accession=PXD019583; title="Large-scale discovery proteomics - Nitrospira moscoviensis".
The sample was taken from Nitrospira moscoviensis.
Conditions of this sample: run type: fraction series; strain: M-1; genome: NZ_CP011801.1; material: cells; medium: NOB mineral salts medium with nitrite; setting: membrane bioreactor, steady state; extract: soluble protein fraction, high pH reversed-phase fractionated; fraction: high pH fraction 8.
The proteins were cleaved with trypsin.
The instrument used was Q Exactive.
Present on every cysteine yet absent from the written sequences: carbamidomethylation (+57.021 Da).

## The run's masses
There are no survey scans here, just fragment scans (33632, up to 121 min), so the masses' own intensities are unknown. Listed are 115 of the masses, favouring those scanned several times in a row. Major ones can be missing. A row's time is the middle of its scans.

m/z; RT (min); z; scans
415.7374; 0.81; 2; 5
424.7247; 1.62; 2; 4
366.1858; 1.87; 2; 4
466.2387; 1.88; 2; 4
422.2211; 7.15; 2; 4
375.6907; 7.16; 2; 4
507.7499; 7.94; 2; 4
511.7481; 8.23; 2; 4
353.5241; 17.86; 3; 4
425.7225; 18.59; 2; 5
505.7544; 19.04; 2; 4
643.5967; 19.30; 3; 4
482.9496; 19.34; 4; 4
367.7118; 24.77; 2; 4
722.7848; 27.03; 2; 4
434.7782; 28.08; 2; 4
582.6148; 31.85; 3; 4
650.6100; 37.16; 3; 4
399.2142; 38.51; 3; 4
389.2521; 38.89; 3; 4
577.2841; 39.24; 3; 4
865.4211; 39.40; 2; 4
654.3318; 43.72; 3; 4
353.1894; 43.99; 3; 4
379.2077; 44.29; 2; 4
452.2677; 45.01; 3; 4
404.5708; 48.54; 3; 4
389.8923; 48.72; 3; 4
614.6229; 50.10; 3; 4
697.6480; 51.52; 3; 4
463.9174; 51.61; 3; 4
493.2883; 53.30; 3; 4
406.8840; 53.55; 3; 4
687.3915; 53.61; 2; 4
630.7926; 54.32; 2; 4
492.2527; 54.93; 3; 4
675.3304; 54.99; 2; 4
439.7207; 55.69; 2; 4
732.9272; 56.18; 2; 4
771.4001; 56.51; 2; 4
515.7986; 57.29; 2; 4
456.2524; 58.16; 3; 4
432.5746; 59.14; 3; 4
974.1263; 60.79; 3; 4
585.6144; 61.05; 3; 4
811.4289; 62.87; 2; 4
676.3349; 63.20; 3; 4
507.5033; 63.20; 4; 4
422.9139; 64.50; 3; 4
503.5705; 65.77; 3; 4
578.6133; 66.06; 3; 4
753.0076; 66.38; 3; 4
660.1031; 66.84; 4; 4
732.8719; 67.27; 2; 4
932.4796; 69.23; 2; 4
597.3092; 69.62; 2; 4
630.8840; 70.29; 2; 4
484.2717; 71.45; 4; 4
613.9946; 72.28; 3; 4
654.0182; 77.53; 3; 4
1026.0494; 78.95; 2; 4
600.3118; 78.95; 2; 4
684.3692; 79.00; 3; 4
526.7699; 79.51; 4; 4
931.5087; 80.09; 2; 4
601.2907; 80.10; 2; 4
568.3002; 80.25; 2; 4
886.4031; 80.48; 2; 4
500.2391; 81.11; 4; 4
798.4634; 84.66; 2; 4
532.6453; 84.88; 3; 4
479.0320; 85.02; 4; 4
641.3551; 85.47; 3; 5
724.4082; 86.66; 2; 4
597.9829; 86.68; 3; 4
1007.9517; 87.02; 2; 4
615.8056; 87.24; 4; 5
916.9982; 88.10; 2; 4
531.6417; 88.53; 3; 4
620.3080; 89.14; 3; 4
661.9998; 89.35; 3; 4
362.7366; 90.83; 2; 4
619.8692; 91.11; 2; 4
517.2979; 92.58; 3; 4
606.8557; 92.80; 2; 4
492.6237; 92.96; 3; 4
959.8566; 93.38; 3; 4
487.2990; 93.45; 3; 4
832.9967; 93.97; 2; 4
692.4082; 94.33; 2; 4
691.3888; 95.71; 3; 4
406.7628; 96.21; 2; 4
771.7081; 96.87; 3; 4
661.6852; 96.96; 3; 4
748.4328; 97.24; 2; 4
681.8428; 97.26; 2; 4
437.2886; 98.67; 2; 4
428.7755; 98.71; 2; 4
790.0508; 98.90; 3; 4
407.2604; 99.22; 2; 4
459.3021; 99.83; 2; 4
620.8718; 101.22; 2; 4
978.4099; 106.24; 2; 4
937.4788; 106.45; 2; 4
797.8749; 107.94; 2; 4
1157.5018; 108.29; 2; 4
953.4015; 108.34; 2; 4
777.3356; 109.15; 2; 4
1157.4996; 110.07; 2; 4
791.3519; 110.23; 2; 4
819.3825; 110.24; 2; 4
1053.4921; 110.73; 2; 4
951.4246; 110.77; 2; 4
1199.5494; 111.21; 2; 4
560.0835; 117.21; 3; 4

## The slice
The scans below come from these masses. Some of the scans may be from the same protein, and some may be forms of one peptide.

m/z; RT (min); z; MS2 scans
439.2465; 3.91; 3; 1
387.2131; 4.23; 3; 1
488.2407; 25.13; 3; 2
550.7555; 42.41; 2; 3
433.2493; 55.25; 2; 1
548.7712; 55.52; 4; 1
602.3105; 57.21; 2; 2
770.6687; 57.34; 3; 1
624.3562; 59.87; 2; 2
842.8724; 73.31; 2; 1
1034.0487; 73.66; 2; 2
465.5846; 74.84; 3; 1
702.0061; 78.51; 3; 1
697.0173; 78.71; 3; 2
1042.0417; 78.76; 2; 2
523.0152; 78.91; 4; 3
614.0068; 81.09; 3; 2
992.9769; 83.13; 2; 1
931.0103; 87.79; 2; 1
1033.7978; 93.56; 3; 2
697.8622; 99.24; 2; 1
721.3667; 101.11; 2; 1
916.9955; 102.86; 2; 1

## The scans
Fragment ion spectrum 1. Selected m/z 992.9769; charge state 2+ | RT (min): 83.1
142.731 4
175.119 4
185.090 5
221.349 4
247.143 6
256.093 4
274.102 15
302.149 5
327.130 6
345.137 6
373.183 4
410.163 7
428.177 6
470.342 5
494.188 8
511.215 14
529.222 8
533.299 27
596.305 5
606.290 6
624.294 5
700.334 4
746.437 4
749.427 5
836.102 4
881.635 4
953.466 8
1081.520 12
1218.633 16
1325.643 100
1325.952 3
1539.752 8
First choice: TGDATTLPFGAASFDAVTSR, probability 90%
Protein: Putative Ubiquinone/menaquinone biosynthesis methyltransferase UbiE (NITMOv2_4119, A0A0K2GHU6)
Identified fragments:
y1: 175.119
y5: 533.299
y9: 953.466
y11: 1081.520
y13: 1325.643
y15: 1539.752
b3: 274.102
b4: 345.137
y12-NH3²⁺: 606.290
b3-H2O: 256.093
b4-H2O: 327.130
b5-H2O: 428.177
b6-H2O: 529.222
int(PFG): 302.149
int(PFGA): 373.183

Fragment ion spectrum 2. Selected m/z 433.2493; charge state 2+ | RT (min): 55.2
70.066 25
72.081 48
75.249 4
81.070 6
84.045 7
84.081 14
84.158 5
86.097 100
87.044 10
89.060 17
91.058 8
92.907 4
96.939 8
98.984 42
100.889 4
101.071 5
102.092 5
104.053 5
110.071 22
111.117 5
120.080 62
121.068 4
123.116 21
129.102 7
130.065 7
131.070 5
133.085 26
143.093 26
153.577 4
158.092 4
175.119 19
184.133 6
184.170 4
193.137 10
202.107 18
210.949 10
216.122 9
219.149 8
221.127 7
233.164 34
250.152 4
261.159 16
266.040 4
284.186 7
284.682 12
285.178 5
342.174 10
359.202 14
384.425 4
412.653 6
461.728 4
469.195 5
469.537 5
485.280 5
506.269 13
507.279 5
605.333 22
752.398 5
First choice: LFVFPSR, probability 99%
Protein: Putative Mannosyltransferase (NITMOv2_3519, A0A0K2GG51)
Identified fragments:
y1: 175.119
y3: 359.202
y4: 506.269
y5: 605.333
y6: 752.398
b2: 261.159
y1-NH3: 158.092
y3-NH3: 342.174
a2: 233.164
imm P: 70.066
imm V: 72.081
imm L/I: 86.097
imm F: 120.080

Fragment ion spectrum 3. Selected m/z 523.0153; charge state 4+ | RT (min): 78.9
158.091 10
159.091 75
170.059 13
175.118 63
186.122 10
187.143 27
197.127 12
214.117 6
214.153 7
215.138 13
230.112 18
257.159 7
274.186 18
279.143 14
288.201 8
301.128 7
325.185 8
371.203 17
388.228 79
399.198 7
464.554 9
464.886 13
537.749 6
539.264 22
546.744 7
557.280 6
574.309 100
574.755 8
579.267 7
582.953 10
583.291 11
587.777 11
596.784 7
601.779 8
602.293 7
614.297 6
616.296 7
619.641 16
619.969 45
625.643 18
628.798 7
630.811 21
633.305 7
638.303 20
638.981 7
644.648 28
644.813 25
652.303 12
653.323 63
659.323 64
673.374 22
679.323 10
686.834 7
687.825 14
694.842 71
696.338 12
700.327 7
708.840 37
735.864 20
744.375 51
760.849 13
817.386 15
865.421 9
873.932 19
First choice: ITQLIEQVNPGGQVWNVR plus a calcium ion in place of two protons (+37.947 Da), site not determined, probability 90%
Protein: Putative Nitrite oxidoreductase, beta subunit (NITMOv2_4533, A0A0K2GJX9)
Identified fragments:
y1: 175.118
y2: 274.186
y3: 388.228
y4: 574.309
y5: 673.374
y13²⁺: 760.849
y14²⁺: 817.386
y15²⁺: 873.932
b2: 215.138
y1-NH3: 158.091
y2-NH3: 257.159
y3-NH3: 371.203
y4-NH3: 557.280
y4-NH3²⁺: 279.143
y15-NH3²⁺: 865.421
b2-H2O: 197.127
b3-H2O: 325.185
a2: 187.143
int(VN-CO): 186.122
int(VN): 214.117
int(TQ): 230.112
int(WN): 301.128
imm W: 159.091

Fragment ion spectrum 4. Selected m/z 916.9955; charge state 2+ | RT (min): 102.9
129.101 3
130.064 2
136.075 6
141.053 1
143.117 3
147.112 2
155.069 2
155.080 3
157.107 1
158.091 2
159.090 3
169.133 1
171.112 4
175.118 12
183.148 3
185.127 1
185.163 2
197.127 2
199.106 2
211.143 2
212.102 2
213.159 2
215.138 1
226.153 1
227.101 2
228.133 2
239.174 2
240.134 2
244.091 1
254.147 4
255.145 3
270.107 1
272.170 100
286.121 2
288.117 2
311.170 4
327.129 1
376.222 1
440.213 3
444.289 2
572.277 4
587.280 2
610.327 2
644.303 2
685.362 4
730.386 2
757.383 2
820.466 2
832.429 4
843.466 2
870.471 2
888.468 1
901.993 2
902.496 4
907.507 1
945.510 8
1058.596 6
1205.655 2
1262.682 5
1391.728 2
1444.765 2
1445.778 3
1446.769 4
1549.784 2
First choice: IGLGTEGFILFLGGADPR, probability 99%
Protein: Putative Mannosyltransferase (NITMOv2_3519, A0A0K2GG51)
Identified fragments:
y1: 175.118
y2: 272.170
y6: 572.277
y7: 685.362
y8: 832.429
y9: 945.510
y10: 1058.596
y11: 1205.655
y12: 1262.682
y13: 1391.728
y15: 1549.784
b2: 171.112
y1-H2O: 157.107
y1-NH3: 158.091
y2-NH3: 255.145
b8-H2O: 757.383
b9-H2O: 870.471
a2: 143.117
int(GLG): 228.133
int(GAD): 244.091
int(GTE-H2O): 270.107
int(GTE): 288.117

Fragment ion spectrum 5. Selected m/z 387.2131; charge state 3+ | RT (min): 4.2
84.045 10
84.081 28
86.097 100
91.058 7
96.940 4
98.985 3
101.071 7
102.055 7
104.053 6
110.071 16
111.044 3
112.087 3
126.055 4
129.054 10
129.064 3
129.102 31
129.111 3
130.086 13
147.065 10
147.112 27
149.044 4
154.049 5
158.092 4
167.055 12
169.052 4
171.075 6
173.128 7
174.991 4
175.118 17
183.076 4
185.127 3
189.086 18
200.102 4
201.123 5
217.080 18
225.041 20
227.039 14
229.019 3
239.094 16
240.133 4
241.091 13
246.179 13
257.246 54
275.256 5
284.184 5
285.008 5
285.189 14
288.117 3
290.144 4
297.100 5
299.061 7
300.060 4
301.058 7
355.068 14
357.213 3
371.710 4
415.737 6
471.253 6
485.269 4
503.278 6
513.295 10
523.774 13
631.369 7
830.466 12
First choice: LSEAQKQEVK, probability 99%
Protein: Putative Ubiquinone/menaquinone biosynthesis methyltransferase UbiE (NITMOv2_4119, A0A0K2GHU6)
Identified fragments:
y1: 147.112
y2: 246.179
y4: 503.278
y5: 631.369
y7: 830.466
y7²⁺: 415.737
y9²⁺: 523.774
b2: 201.123
y1-H2O: 129.102
y1-NH3: 130.086
y3-H2O: 357.213
y4-H2O: 485.269
y6-NH3²⁺: 371.710
y8-H2O²⁺: 471.253
a2: 173.128
int(SEA): 288.117
imm E-H2O: 84.045
imm K-NH3: 84.081
imm L/I: 86.097
imm Q: 101.071
imm E: 102.055

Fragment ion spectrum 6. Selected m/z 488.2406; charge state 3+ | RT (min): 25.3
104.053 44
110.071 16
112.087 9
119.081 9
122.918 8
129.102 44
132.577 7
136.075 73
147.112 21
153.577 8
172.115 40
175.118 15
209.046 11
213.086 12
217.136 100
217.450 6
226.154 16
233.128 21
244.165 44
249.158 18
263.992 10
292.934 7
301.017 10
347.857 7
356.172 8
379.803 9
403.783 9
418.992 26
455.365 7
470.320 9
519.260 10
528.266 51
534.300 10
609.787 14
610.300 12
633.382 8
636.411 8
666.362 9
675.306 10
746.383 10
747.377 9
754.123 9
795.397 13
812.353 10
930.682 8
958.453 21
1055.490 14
First choice: MLYPYEERHPK, probability 99%
Protein: Putative Nitrite oxidoreductase, beta subunit (NITMOv2_4533, A0A0K2GJX9)
Identified fragments:
y1: 147.112
y2: 244.165
y5: 666.362
y6: 795.397
y7: 958.453
y8²⁺: 528.266
y9²⁺: 609.787
y1-H2O: 129.102
y2-H2O: 226.154
y8-H2O²⁺: 519.260
a2: 217.136
int(PYEER): 675.306
imm M: 104.053
imm H: 110.071
imm R-NH3: 112.087
imm Y: 136.075

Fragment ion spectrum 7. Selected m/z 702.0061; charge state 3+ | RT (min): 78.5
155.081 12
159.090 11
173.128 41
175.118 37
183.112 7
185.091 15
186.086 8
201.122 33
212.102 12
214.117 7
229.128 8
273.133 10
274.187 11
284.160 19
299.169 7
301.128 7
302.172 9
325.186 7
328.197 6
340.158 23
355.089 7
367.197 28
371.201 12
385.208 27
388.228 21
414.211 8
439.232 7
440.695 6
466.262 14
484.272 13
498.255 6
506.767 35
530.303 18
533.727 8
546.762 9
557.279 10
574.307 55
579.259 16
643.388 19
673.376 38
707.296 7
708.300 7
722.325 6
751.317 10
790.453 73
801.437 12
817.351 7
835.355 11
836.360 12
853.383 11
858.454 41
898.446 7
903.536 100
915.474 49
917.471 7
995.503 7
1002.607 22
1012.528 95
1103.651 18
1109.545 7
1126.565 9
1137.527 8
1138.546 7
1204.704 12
Relative to scan 3, this peptide measures about 14.96 Da heavier. Recurring here: scan 3's y1, y2, y3, y4 and y5.
First choice: ITQLIEQVNPGGQVWNVR, carrying an iron(III) ion in place of three protons (+52.911 Da) at an undetermined site, probability 90%
Protein: Putative Nitrite oxidoreductase, beta subunit (NITMOv2_4533, A0A0K2GJX9)
Identified fragments:
y1: 175.118
y2: 274.187
y3: 388.228
y4: 574.307
y5: 673.376
y6: 801.437
y7: 858.454
y8: 915.474
y9: 1012.528
y9²⁺: 506.767
y10: 1126.565
b6: 751.317
y3-NH3: 371.201
y4-NH3: 557.279
y8-NH3: 898.446
y9-NH3: 995.503
y9-NH3²⁺: 498.255
y10-NH3: 1109.545
b3-H2O: 325.186
int(PG): 155.081
int(GQ): 186.086
int(NP): 212.102
int(VN): 214.117
int(WN-CO): 273.133
int(WN): 301.128
int(PGGQ): 340.158
int(QVW): 414.211
imm W: 159.090

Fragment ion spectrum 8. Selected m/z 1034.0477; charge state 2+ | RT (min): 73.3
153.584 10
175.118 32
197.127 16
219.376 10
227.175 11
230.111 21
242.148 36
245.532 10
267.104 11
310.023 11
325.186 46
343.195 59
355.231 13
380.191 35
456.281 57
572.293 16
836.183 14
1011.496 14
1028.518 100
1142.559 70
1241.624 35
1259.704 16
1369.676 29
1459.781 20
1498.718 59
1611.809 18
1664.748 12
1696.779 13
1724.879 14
First choice: ITQLIEQVNPGGQVW(+15.99)NVR, probability 20% or ITQLIEQVNP(+15.99)GGQVWNVR, probability 15% or anything else, probability 65%
Protein: Putative Nitrite oxidoreductase, beta subunit (NITMOv2_4533, A0A0K2GJX9), if the peptide is right
Identified fragments (first sequence):
y1: 175.118
y9: 1028.518
y10: 1142.559
y11: 1241.624
y12: 1369.676
y13: 1498.718
y14: 1611.809
y15: 1724.879
b3: 343.195
b4: 456.281
y4-H2O: 572.293
y9-NH3: 1011.496
b2-H2O: 197.127
b3-H2O: 325.186
b14-H2O: 1459.781
int(LI): 227.175
int(TQ): 230.111
int(QL): 242.148
int(QLI): 355.231

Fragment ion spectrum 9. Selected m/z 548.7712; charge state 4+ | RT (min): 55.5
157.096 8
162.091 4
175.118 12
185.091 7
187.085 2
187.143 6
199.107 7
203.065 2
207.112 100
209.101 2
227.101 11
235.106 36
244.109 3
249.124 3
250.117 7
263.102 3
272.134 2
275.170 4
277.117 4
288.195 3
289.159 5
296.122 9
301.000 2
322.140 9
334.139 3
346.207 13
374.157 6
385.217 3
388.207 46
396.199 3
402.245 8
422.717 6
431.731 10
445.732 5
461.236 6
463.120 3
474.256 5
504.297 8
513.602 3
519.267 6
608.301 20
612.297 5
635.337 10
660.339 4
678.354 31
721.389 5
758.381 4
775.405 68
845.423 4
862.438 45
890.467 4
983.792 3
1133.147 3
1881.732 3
First choice: KHHAPYGVFEGM(+15.99)TIFDAGAK, probability 90%
Protein: Putative Nitrite oxidoreductase, beta subunit (NITMOv2_4533, A0A0K2GJX9)
Identified fragments:
y3: 275.170
y4: 346.207
y5: 461.236
y6: 608.301
y7: 721.389
b4: 474.256
b7²⁺: 396.199
b8: 890.467
b8²⁺: 445.732
b9²⁺: 519.267
b11²⁺: 612.297
Further peaks fit a co-eluting peptide: SFSPEFLNR (2+, m/z 548.77): y1 175.118, b2 235.106, y2 289.159, b3 322.140, y3 402.245, y5 678.354, y6 775.405, y7 862.438

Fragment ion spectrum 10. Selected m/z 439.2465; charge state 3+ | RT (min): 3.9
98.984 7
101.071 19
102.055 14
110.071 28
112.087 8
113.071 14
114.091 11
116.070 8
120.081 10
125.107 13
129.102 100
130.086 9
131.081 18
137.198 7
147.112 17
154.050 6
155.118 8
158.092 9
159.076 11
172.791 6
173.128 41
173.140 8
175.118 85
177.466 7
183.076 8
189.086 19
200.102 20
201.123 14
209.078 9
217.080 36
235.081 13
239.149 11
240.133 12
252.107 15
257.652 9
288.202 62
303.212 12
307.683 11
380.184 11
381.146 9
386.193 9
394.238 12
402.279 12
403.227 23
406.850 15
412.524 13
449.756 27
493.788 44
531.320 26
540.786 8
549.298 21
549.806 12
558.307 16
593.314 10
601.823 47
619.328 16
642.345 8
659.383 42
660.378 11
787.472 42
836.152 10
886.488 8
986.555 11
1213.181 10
Compared with scan 5, this peptide measures about 156.10 Da heavier. The peaks in common include scan 5's b2. Shifted by that mass: scan 5's y1 to 303.212 (y2 here), y2 to 402.279 (y3 here), y4 to 659.383 (y5 here), y5 to 787.472 (y6 here), y7 to 986.555 (y8 here).
First choice: LSEAQKQEVKR, probability 99%
Protein: Putative Ubiquinone/menaquinone biosynthesis methyltransferase UbiE (NITMOv2_4119, A0A0K2GHU6)
Identified fragments:
y1: 175.118
y2: 303.212
y3: 402.279
y4: 531.320
y5: 659.383
y6: 787.472
y6²⁺: 394.238
y8: 986.555
y8²⁺: 493.788
y9²⁺: 558.307
y10²⁺: 601.823
b2: 201.123
y1-NH3: 158.092
y4-NH3²⁺: 257.652
y5-NH3: 642.345
y7-NH3²⁺: 449.756
y9-H2O²⁺: 549.298
y10-NH3²⁺: 593.314
a2: 173.128
int(SE-CO): 189.086
int(AQ): 200.102
int(SE): 217.080
imm Q: 101.071
imm E: 102.055
imm R-NH3: 112.087

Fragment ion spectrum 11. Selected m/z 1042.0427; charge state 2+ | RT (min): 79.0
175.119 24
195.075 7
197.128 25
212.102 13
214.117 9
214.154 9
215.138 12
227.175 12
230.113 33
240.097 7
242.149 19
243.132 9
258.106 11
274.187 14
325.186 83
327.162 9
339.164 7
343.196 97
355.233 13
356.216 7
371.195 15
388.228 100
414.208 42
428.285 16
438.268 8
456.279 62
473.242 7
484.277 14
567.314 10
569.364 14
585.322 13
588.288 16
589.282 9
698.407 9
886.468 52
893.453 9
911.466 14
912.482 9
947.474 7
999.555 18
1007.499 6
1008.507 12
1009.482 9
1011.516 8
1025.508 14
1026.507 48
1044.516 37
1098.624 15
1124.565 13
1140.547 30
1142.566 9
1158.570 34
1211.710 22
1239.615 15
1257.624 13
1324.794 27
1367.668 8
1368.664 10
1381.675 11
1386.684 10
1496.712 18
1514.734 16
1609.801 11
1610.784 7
Relative to scan 3, this peptide measures about 5.96 Da lighter. Recurring here: that scan's b2, y1, y2 and y3.
First choice: ITQLIEQVNPGGQVW(+31.99)NVR, probability 85% or anything else, probability 15%
Protein: Putative Nitrite oxidoreductase, beta subunit (NITMOv2_4533, A0A0K2GJX9)
Identified fragments:
y1: 175.119
y2: 274.187
y3: 388.228
y8: 947.474
y9: 1044.516
y10: 1158.570
y11: 1257.624
y13: 1514.734
b2: 215.138
b3: 343.196
b4: 456.279
b5: 569.364
b6: 698.407
y4-H2O: 588.288
y12-NH3: 1368.664
y13-H2O: 1496.712
y14-H2O: 1609.801
y14-NH3: 1610.784
b2-H2O: 197.128
b3-H2O: 325.186
b4-H2O: 438.268
a4: 428.285
int(NP): 212.102
int(VN): 214.117
int(QL-CO): 214.154
int(LI): 227.175
int(TQ): 230.113
int(EQ-H2O): 240.097
int(QL): 242.149
int(IE): 243.132
int(EQ): 258.106
int(QLI): 355.233
int(LIE): 356.216
int(QLIE): 484.277

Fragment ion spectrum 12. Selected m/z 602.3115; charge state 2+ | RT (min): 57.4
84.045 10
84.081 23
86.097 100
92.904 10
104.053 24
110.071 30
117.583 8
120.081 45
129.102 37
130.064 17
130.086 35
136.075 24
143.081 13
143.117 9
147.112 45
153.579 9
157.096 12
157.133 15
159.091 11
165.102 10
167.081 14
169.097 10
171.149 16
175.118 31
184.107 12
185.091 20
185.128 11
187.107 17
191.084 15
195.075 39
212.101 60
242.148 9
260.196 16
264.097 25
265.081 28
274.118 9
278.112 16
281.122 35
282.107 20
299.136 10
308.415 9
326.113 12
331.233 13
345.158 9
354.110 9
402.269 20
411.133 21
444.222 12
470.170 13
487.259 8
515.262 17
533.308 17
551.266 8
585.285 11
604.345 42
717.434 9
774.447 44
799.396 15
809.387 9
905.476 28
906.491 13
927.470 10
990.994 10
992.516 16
First choice: NPSMGLAMAAIK, probability 99%
Protein: Putative Ubiquinone/menaquinone biosynthesis methyltransferase UbiE (NITMOv2_4119, A0A0K2GHU6)
Identified fragments:
y1: 147.112
y2: 260.196
y3: 331.233
y4: 402.269
y5: 533.308
y6: 604.345
y7: 717.434
y8: 774.447
y10: 992.516
b2: 212.101
b3: 299.136
y1-H2O: 129.102
y1-NH3: 130.086
b2-NH3: 195.075
b3-H2O: 281.122
b3-NH3: 282.107
b5-NH3: 470.170
a2: 184.107
int(AA): 143.081
int(PS-CO): 157.096
int(LA-CO): 157.133
int(PS-H2O): 167.081
int(PS): 185.091
int(LA): 185.128
int(GLA): 242.148
int(AMA): 274.118
int(AMAA): 345.158
imm K-NH3: 84.081
imm L/I: 86.097
imm M: 104.053

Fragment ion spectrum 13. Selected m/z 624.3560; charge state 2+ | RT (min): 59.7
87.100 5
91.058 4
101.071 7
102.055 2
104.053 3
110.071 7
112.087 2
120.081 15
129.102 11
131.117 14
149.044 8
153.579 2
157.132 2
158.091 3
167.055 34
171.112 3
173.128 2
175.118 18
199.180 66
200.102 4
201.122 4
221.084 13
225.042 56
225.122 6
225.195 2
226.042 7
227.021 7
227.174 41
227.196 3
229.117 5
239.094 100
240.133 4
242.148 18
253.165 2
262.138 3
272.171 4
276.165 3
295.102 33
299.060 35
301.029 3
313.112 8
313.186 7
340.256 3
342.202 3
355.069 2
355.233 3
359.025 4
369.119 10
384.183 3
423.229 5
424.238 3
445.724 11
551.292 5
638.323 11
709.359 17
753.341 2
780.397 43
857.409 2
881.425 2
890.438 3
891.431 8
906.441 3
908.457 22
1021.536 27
First choice: LILQAASQFTR, probability 99%
Protein: Putative Ubiquinone/menaquinone biosynthesis methyltransferase UbiE (NITMOv2_4119, A0A0K2GHU6)
Identified fragments:
y1: 175.118
y2: 276.165
y3: 423.229
y4: 551.292
y5: 638.323
y6: 709.359
y7: 780.397
y8: 908.457
y9: 1021.536
b2: 227.174
b3: 340.256
y1-NH3: 158.091
y8-H2O: 890.438
y8-NH3: 891.431
y8-H2O²⁺: 445.724
a2: 199.180
int(LQA): 313.186
int(ILQ): 355.233
imm Q: 101.071
imm R-NH3: 112.087
imm F: 120.081

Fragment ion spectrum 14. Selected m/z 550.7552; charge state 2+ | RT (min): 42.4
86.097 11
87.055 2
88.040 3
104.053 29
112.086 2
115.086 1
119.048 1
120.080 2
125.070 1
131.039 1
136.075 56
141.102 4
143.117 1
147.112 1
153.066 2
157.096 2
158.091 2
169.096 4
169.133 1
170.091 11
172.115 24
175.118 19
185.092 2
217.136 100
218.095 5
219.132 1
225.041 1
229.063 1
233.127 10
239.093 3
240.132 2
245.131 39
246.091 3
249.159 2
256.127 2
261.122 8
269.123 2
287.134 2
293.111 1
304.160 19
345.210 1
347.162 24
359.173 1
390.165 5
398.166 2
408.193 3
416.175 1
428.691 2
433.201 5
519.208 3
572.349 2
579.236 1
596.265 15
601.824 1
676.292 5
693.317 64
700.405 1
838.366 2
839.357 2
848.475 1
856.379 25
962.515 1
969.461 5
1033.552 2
Relative to scan 6, the neutral mass is about 362.20 Da lighter. Shifted by that mass, divided by the ion's charge: scan 6's y5 to 304.160 (y2 here), y6 to 433.201 (y3 here), y8²⁺ to 347.162 (y5²⁺ here), y9²⁺ to 428.691 (y6²⁺ here).
First choice: MLYPYEER, probability 99%
Protein: Putative Nitrite oxidoreductase, beta subunit (NITMOv2_4533, A0A0K2GJX9)
Identified fragments:
y1: 175.118
y2: 304.160
y3: 433.201
y4: 596.265
y5: 693.317
y5²⁺: 347.162
y6: 856.379
y6²⁺: 428.691
y7: 969.461
b2: 245.131
b3: 408.193
y1-NH3: 158.091
y2-NH3: 287.134
y3-NH3: 416.175
y4-NH3: 579.236
y5-NH3: 676.292
y6-H2O: 838.366
y6-NH3: 839.357
a2: 217.136
int(YP-CO): 233.127
int(YP): 261.122
int(YE): 293.111
int(PYE): 390.165
int(PYEE): 519.208
imm L/I: 86.097
imm M: 104.053
imm R-NH3: 112.086
imm Y: 136.075
Further peaks fit a co-eluting peptide: NMLSPAANFQARPTK (3+, m/z 549.29): y1 147.112, b2 246.091, y3 345.210, b3 359.173, y5 572.349, y6 700.405

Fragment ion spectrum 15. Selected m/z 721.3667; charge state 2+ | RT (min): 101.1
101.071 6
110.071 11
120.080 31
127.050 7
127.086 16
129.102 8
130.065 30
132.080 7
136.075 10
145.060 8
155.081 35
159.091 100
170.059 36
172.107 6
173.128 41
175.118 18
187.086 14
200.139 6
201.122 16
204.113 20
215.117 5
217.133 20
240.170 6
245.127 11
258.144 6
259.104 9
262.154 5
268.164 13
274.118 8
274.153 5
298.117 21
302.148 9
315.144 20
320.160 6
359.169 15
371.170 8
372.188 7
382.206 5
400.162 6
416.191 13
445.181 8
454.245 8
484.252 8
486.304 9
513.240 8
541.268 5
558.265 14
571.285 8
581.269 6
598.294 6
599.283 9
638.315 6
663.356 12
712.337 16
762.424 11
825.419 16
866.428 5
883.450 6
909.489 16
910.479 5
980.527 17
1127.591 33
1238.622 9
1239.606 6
First choice: WQFAFVFNINR, probability 99%
Protein: a variant or close relative of Putative Nitrite oxidoreductase, beta subunit (NITMOv2_4533, A0A0K2GJX9)
Identified fragments:
y1: 175.118
y5: 663.356
y6: 762.424
y7: 909.489
y8: 980.527
y9: 1127.591
b2: 315.144
y10-NH3: 1238.622
b2-NH3: 298.117
b3-NH3: 445.181
imm Q: 101.071
imm F: 120.080
imm W: 159.091

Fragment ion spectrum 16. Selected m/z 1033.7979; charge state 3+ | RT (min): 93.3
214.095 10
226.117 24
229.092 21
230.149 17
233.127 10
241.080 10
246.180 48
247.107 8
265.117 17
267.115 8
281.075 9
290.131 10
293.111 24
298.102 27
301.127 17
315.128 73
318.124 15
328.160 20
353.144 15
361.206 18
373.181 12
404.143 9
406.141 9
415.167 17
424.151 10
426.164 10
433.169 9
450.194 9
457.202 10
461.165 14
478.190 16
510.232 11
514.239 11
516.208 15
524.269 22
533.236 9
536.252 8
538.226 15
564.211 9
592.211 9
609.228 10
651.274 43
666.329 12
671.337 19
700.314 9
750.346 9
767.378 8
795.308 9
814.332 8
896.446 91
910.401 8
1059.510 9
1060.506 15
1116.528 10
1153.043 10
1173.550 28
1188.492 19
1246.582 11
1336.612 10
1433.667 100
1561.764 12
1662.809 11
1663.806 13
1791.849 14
First choice: GQEYMWWNNVETKPYGGYPQFYDVK, probability 99%
Protein: Putative Nitrite oxidoreductase, beta subunit (NITMOv2_4533, A0A0K2GJX9)
Identified fragments:
y2: 246.180
y3: 361.206
y4: 524.269
y5: 671.337
y7: 896.446
y8: 1059.510
y9: 1116.528
y10: 1173.550
y11: 1336.612
y12: 1433.667
y13: 1561.764
y14: 1662.809
y15: 1791.849
y19²⁺: 1153.043
b3: 315.128
b4: 478.190
b5: 609.228
b6: 795.308
b3-NH3: 298.102
b4-NH3: 461.165
a4: 450.194
int(PQ): 226.117
int(NN): 229.092
int(TK): 230.149
int(EY-CO): 265.117
int(MW-CO): 290.131
int(EY): 293.111
int(WN): 301.127
int(MW): 318.124
int(NNV): 328.160
int(EYM-H2O): 406.141
int(WNN): 415.167
int(EYM): 424.151
int(FYD): 426.164
int(NNVE): 457.202
int(WNNV): 514.239
int(PYGGY): 538.226
int(PQFYD): 651.274
int(PQFYDV): 750.346
y14 M+1: 1663.806

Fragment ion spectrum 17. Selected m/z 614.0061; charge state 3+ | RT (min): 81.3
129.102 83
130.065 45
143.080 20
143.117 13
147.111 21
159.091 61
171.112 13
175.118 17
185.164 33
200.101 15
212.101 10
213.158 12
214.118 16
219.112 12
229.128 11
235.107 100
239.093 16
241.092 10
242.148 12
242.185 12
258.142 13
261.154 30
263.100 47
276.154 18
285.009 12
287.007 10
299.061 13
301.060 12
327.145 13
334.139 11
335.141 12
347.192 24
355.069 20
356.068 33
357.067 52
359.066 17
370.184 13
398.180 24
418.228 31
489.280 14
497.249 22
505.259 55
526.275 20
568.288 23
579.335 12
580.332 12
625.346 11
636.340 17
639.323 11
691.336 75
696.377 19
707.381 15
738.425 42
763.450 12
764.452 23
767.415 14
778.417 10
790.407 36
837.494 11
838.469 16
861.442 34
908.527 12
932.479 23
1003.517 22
First choice: VLKPGGWVAAAVWSAAEK, probability 99%
Protein: Putative Ubiquinone/menaquinone biosynthesis methyltransferase UbiE (NITMOv2_4119, A0A0K2GHU6)
Identified fragments:
y1: 147.111
y2: 276.154
y3: 347.192
y4: 418.228
y5: 505.259
y6: 691.336
y7: 790.407
y8: 861.442
y9: 932.479
y10: 1003.517
b2: 213.158
b7: 738.425
b8: 837.494
b9: 908.527
y1-H2O: 129.102
y2-H2O: 258.142
a2: 185.164
int(PGG): 212.101
int(AAA): 214.118
int(VAA): 242.148
int(PGGW): 398.180
int(PGGWV): 497.249
int(PGGWVA): 568.288
imm W: 159.091

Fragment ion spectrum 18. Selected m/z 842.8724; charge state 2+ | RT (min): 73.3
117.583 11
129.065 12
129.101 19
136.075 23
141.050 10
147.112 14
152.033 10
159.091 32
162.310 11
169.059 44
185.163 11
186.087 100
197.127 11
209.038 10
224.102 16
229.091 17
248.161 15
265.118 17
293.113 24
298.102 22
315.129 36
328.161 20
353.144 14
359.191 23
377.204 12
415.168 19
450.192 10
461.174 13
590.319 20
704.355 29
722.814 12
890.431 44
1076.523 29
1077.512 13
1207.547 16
Against scan 16, the neutral mass is about 1414.64 Da lighter. Recurring here: scan 16's b3. Shifted by that mass: that scan's y14 to 248.161 (y2 here), y15 to 377.204 (y3 here).
First choice: GQEYMWWNNVETK, probability 99%
Protein: Putative Nitrite oxidoreductase, beta subunit (NITMOv2_4533, A0A0K2GJX9)
Identified fragments:
y1: 147.112
y2: 248.161
y3: 377.204
y5: 590.319
y6: 704.355
y7: 890.431
y8: 1076.523
y9: 1207.547
b2: 186.087
b3: 315.129
y1-H2O: 129.101
y3-H2O: 359.191
b2-NH3: 169.059
b3-NH3: 298.102
b4-NH3: 461.174
int(NN): 229.091
int(EY-CO): 265.118
int(EY): 293.113
int(NNV): 328.161
int(WNN): 415.168
imm Y: 136.075
imm W: 159.091

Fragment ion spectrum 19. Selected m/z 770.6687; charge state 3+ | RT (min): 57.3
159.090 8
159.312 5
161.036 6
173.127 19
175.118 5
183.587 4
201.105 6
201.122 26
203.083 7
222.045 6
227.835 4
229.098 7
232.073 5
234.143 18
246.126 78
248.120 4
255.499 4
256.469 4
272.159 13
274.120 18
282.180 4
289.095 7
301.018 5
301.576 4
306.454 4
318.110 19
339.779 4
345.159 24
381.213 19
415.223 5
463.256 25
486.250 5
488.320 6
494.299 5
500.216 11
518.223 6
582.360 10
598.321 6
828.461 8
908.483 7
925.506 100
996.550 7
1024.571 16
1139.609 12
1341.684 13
First choice: CLACQTCSM(+15.99)ADKSTWLFSK, probability 90%
Protein: Putative Nitrite oxidoreductase, beta subunit (NITMOv2_4533, A0A0K2GJX9)
Identified fragments:
y2: 234.143
y3: 381.213
y4: 494.299
y8: 996.550
b2: 274.120
b3: 345.159
a2: 246.126
imm W: 159.090
Further peaks fit a co-eluting peptide: TVAMDVPPQDVITR (2+, m/z 771.40): y1 175.118, b2 201.122, b3 272.159, y4 488.320, y7 828.461, y8 925.506, y9 1024.571, y10 1139.609, y12 1341.684

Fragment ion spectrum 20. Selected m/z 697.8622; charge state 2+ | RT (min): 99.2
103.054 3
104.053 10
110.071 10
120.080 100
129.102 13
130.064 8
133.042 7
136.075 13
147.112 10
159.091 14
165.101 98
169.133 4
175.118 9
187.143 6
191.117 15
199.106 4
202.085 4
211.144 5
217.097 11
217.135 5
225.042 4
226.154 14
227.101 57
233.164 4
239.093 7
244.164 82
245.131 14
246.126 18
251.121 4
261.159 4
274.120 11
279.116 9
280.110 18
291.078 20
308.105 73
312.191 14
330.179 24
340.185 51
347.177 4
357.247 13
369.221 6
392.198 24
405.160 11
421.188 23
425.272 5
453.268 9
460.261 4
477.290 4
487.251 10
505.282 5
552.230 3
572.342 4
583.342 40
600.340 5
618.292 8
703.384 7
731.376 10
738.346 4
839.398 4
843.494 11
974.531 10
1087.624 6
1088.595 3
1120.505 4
First choice: FCLMFLPEIPK, probability 99%
Protein: Putative Ubiquinone/menaquinone biosynthesis methyltransferase UbiE (NITMOv2_4119, A0A0K2GHU6)
Identified fragments:
y1: 147.112
y2: 244.164
y3: 357.247
y5: 583.342
y7: 843.494
y8: 974.531
y9: 1087.624
b2: 308.105
b3: 421.188
b4: 552.230
y1-H2O: 129.102
y2-H2O: 226.154
a2: 280.110
int(LPE): 340.185
int(LMF): 392.198
int(CLM): 405.160
int(LPEI): 453.268
int(FLPE): 487.251
int(LMFL): 505.282
imm M: 104.053
imm F: 120.080
imm C(cam): 133.042

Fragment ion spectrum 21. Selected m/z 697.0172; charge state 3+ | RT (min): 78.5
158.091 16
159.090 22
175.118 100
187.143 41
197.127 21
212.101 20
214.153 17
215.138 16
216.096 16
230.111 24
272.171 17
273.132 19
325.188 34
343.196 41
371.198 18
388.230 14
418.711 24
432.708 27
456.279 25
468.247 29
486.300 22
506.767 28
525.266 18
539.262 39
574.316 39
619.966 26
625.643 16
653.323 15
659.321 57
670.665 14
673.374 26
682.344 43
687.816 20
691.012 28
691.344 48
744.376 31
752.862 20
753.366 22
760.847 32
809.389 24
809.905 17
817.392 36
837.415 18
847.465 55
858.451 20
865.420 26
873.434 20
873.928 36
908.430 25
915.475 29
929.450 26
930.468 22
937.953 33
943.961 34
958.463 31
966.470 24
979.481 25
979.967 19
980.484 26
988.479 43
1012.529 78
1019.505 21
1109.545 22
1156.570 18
Same neutral mass as scan 3, in a different charge state and at about the same time. Shared peaks include that scan's b2, y1, y3, y5, y13²⁺, y14²⁺ and y15²⁺.
First choice: ITQLIEQVNPGGQVWNVR and a calcium ion in place of two protons (+37.947 Da), position not fixed by the fragments, probability 90%
Protein: Putative Nitrite oxidoreductase, beta subunit (NITMOv2_4533, A0A0K2GJX9)
Identified fragments:
y1: 175.118
y3: 388.230
y5: 673.374
y7: 858.451
y8: 915.475
y9: 1012.529
y9²⁺: 506.767
y13²⁺: 760.847
y14²⁺: 817.392
y15²⁺: 873.928
y16²⁺: 937.953
y16³⁺: 625.643
y17²⁺: 988.479
y17³⁺: 659.321
b2: 215.138
b3: 343.196
b4: 456.279
y1-NH3: 158.091
y3-NH3: 371.198
y10-NH3: 1109.545
y15-NH3²⁺: 865.420
y16-NH3²⁺: 929.450
y17-H2O²⁺: 979.481
y17-NH3²⁺: 979.967
b2-H2O: 197.127
b3-H2O: 325.188
b10-H2O: 1156.570
a2: 187.143
precursor-H2O³⁺: 691.012
precursor-NH3³⁺: 691.344
int(NP): 212.101
int(TQ): 230.111
imm W: 159.090

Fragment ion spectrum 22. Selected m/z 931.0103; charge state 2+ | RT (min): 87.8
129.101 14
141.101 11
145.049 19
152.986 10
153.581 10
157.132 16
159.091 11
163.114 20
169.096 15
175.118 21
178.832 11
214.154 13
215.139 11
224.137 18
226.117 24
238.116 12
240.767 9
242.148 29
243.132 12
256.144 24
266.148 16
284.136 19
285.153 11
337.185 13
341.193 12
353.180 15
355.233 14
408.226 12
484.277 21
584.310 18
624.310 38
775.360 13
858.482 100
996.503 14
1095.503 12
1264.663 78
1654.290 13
First choice: QLIELPPPDPTAPGIFR, probability 90%
Protein: Putative Ubiquinone/menaquinone biosynthesis methyltransferase UbiE (NITMOv2_4119, A0A0K2GHU6)
Identified fragments:
y1: 175.118
y8: 858.482
y11²⁺: 584.310
y12: 1264.663
b2: 242.148
b3: 355.233
b4: 484.277
b2-H2O: 224.137
a2: 214.154
int(AP-CO): 141.101
int(AP): 169.096
int(IE-CO): 215.139
int(APG): 226.117
int(IE): 243.132

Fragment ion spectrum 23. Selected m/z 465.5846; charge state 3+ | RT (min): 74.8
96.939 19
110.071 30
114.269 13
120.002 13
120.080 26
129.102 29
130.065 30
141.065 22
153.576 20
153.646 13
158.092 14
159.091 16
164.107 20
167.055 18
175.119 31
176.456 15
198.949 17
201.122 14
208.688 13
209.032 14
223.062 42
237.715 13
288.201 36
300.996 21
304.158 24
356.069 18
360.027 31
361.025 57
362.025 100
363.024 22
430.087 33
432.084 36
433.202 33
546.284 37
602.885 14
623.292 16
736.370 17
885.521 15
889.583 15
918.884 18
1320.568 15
First choice: ADWHLILLEER, probability 99%
Protein: PAS domain S-box protein (NITMOv2_1448, A0A0K2GAA4)
Identified fragments:
y1: 175.119
y2: 304.158
y3: 433.202
y4: 546.284
y7: 885.521
b5: 623.292
b6: 736.370
y1-NH3: 158.092
imm H: 110.071
imm W: 159.091

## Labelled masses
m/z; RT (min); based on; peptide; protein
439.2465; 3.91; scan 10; LSEAQKQEVKR; Putative Ubiquinone/menaquinone biosynthesis methyltransferase UbiE (A0A0K2GHU6)
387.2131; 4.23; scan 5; LSEAQKQEVK; Putative Ubiquinone/menaquinone biosynthesis methyltransferase UbiE (A0A0K2GHU6)
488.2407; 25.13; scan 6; MLYPYEERHPK; Putative Nitrite oxidoreductase, beta subunit (A0A0K2GJX9)
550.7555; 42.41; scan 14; MLYPYEER; Putative Nitrite oxidoreductase, beta subunit (A0A0K2GJX9)
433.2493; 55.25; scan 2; LFVFPSR; Putative Mannosyltransferase (A0A0K2GG51)
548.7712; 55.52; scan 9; KHHAPYGVFEGM(+15.99)TIFDAGAK; Putative Nitrite oxidoreductase, beta subunit (A0A0K2GJX9)
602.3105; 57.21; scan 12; NPSMGLAMAAIK; Putative Ubiquinone/menaquinone biosynthesis methyltransferase UbiE (A0A0K2GHU6)
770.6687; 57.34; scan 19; CLACQTCSM(+15.99)ADKSTWLFSK; Putative Nitrite oxidoreductase, beta subunit (A0A0K2GJX9)
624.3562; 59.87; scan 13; LILQAASQFTR; Putative Ubiquinone/menaquinone biosynthesis methyltransferase UbiE (A0A0K2GHU6)
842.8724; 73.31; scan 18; GQEYMWWNNVETK; Putative Nitrite oxidoreductase, beta subunit (A0A0K2GJX9)
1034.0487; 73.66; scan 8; ITQLIEQVNPGGQVW(+15.99)NVR (only a guess); Putative Nitrite oxidoreductase, beta subunit (A0A0K2GJX9), if the peptide is right
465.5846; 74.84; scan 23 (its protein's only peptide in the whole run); ADWHLILLEER; PAS domain S-box protein (A0A0K2GAA4) (rests on one peptide)
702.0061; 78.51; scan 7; ITQLIEQVNPGGQVWNVR + an iron(III) ion in place of three protons (+52.911 Da) (site open); Putative Nitrite oxidoreductase, beta subunit (A0A0K2GJX9)
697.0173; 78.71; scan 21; ITQLIEQVNPGGQVWNVR + a calcium ion in place of two protons (+37.947 Da) (site open); Putative Nitrite oxidoreductase, beta subunit (A0A0K2GJX9)
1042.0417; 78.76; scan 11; ITQLIEQVNPGGQVW(+31.99)NVR; Putative Nitrite oxidoreductase, beta subunit (A0A0K2GJX9)
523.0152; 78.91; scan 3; ITQLIEQVNPGGQVWNVR and a calcium ion in place of two protons (+37.947 Da), position not fixed by the fragments; Putative Nitrite oxidoreductase, beta subunit (A0A0K2GJX9)
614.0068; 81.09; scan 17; VLKPGGWVAAAVWSAAEK; Putative Ubiquinone/menaquinone biosynthesis methyltransferase UbiE (A0A0K2GHU6)
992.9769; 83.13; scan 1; TGDATTLPFGAASFDAVTSR; Putative Ubiquinone/menaquinone biosynthesis methyltransferase UbiE (A0A0K2GHU6)
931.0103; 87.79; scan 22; QLIELPPPDPTAPGIFR; Putative Ubiquinone/menaquinone biosynthesis methyltransferase UbiE (A0A0K2GHU6)
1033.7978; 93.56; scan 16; GQEYMWWNNVETKPYGGYPQFYDVK; Putative Nitrite oxidoreductase, beta subunit (A0A0K2GJX9)
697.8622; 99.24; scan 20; FCLMFLPEIPK; Putative Ubiquinone/menaquinone biosynthesis methyltransferase UbiE (A0A0K2GHU6)
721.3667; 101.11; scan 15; WQFAFVFNINR; a variant or close relative of Putative Nitrite oxidoreductase, beta subunit (A0A0K2GJX9)
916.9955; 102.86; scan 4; IGLGTEGFILFLGGADPR; Putative Mannosyltransferase (A0A0K2GG51)

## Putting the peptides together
- Scans 1, 5, 10, 12, 13, 17, 20 and 22: 8 peptides of Putative Ubiquinone/menaquinone biosynthesis methyltransferase UbiE (NITMOv2_4119, A0A0K2GHU6). These scans cover residues 108-138, 146-192 and 246-267 of its 286 residues.
- Scans 2 and 4: 2 peptides of Putative Mannosyltransferase (NITMOv2_3519, A0A0K2GG51). These scans cover residues 186-203 and 271-277 of its 372 residues.
- Scans 3, 6, 7, 9, 11, 14, 15, 16, 18, 19 and 21: 8 peptides of Putative Nitrite oxidoreductase, beta subunit (NITMOv2_4533, A0A0K2GJX9) or of its close relatives. Scan 8 may belong here too.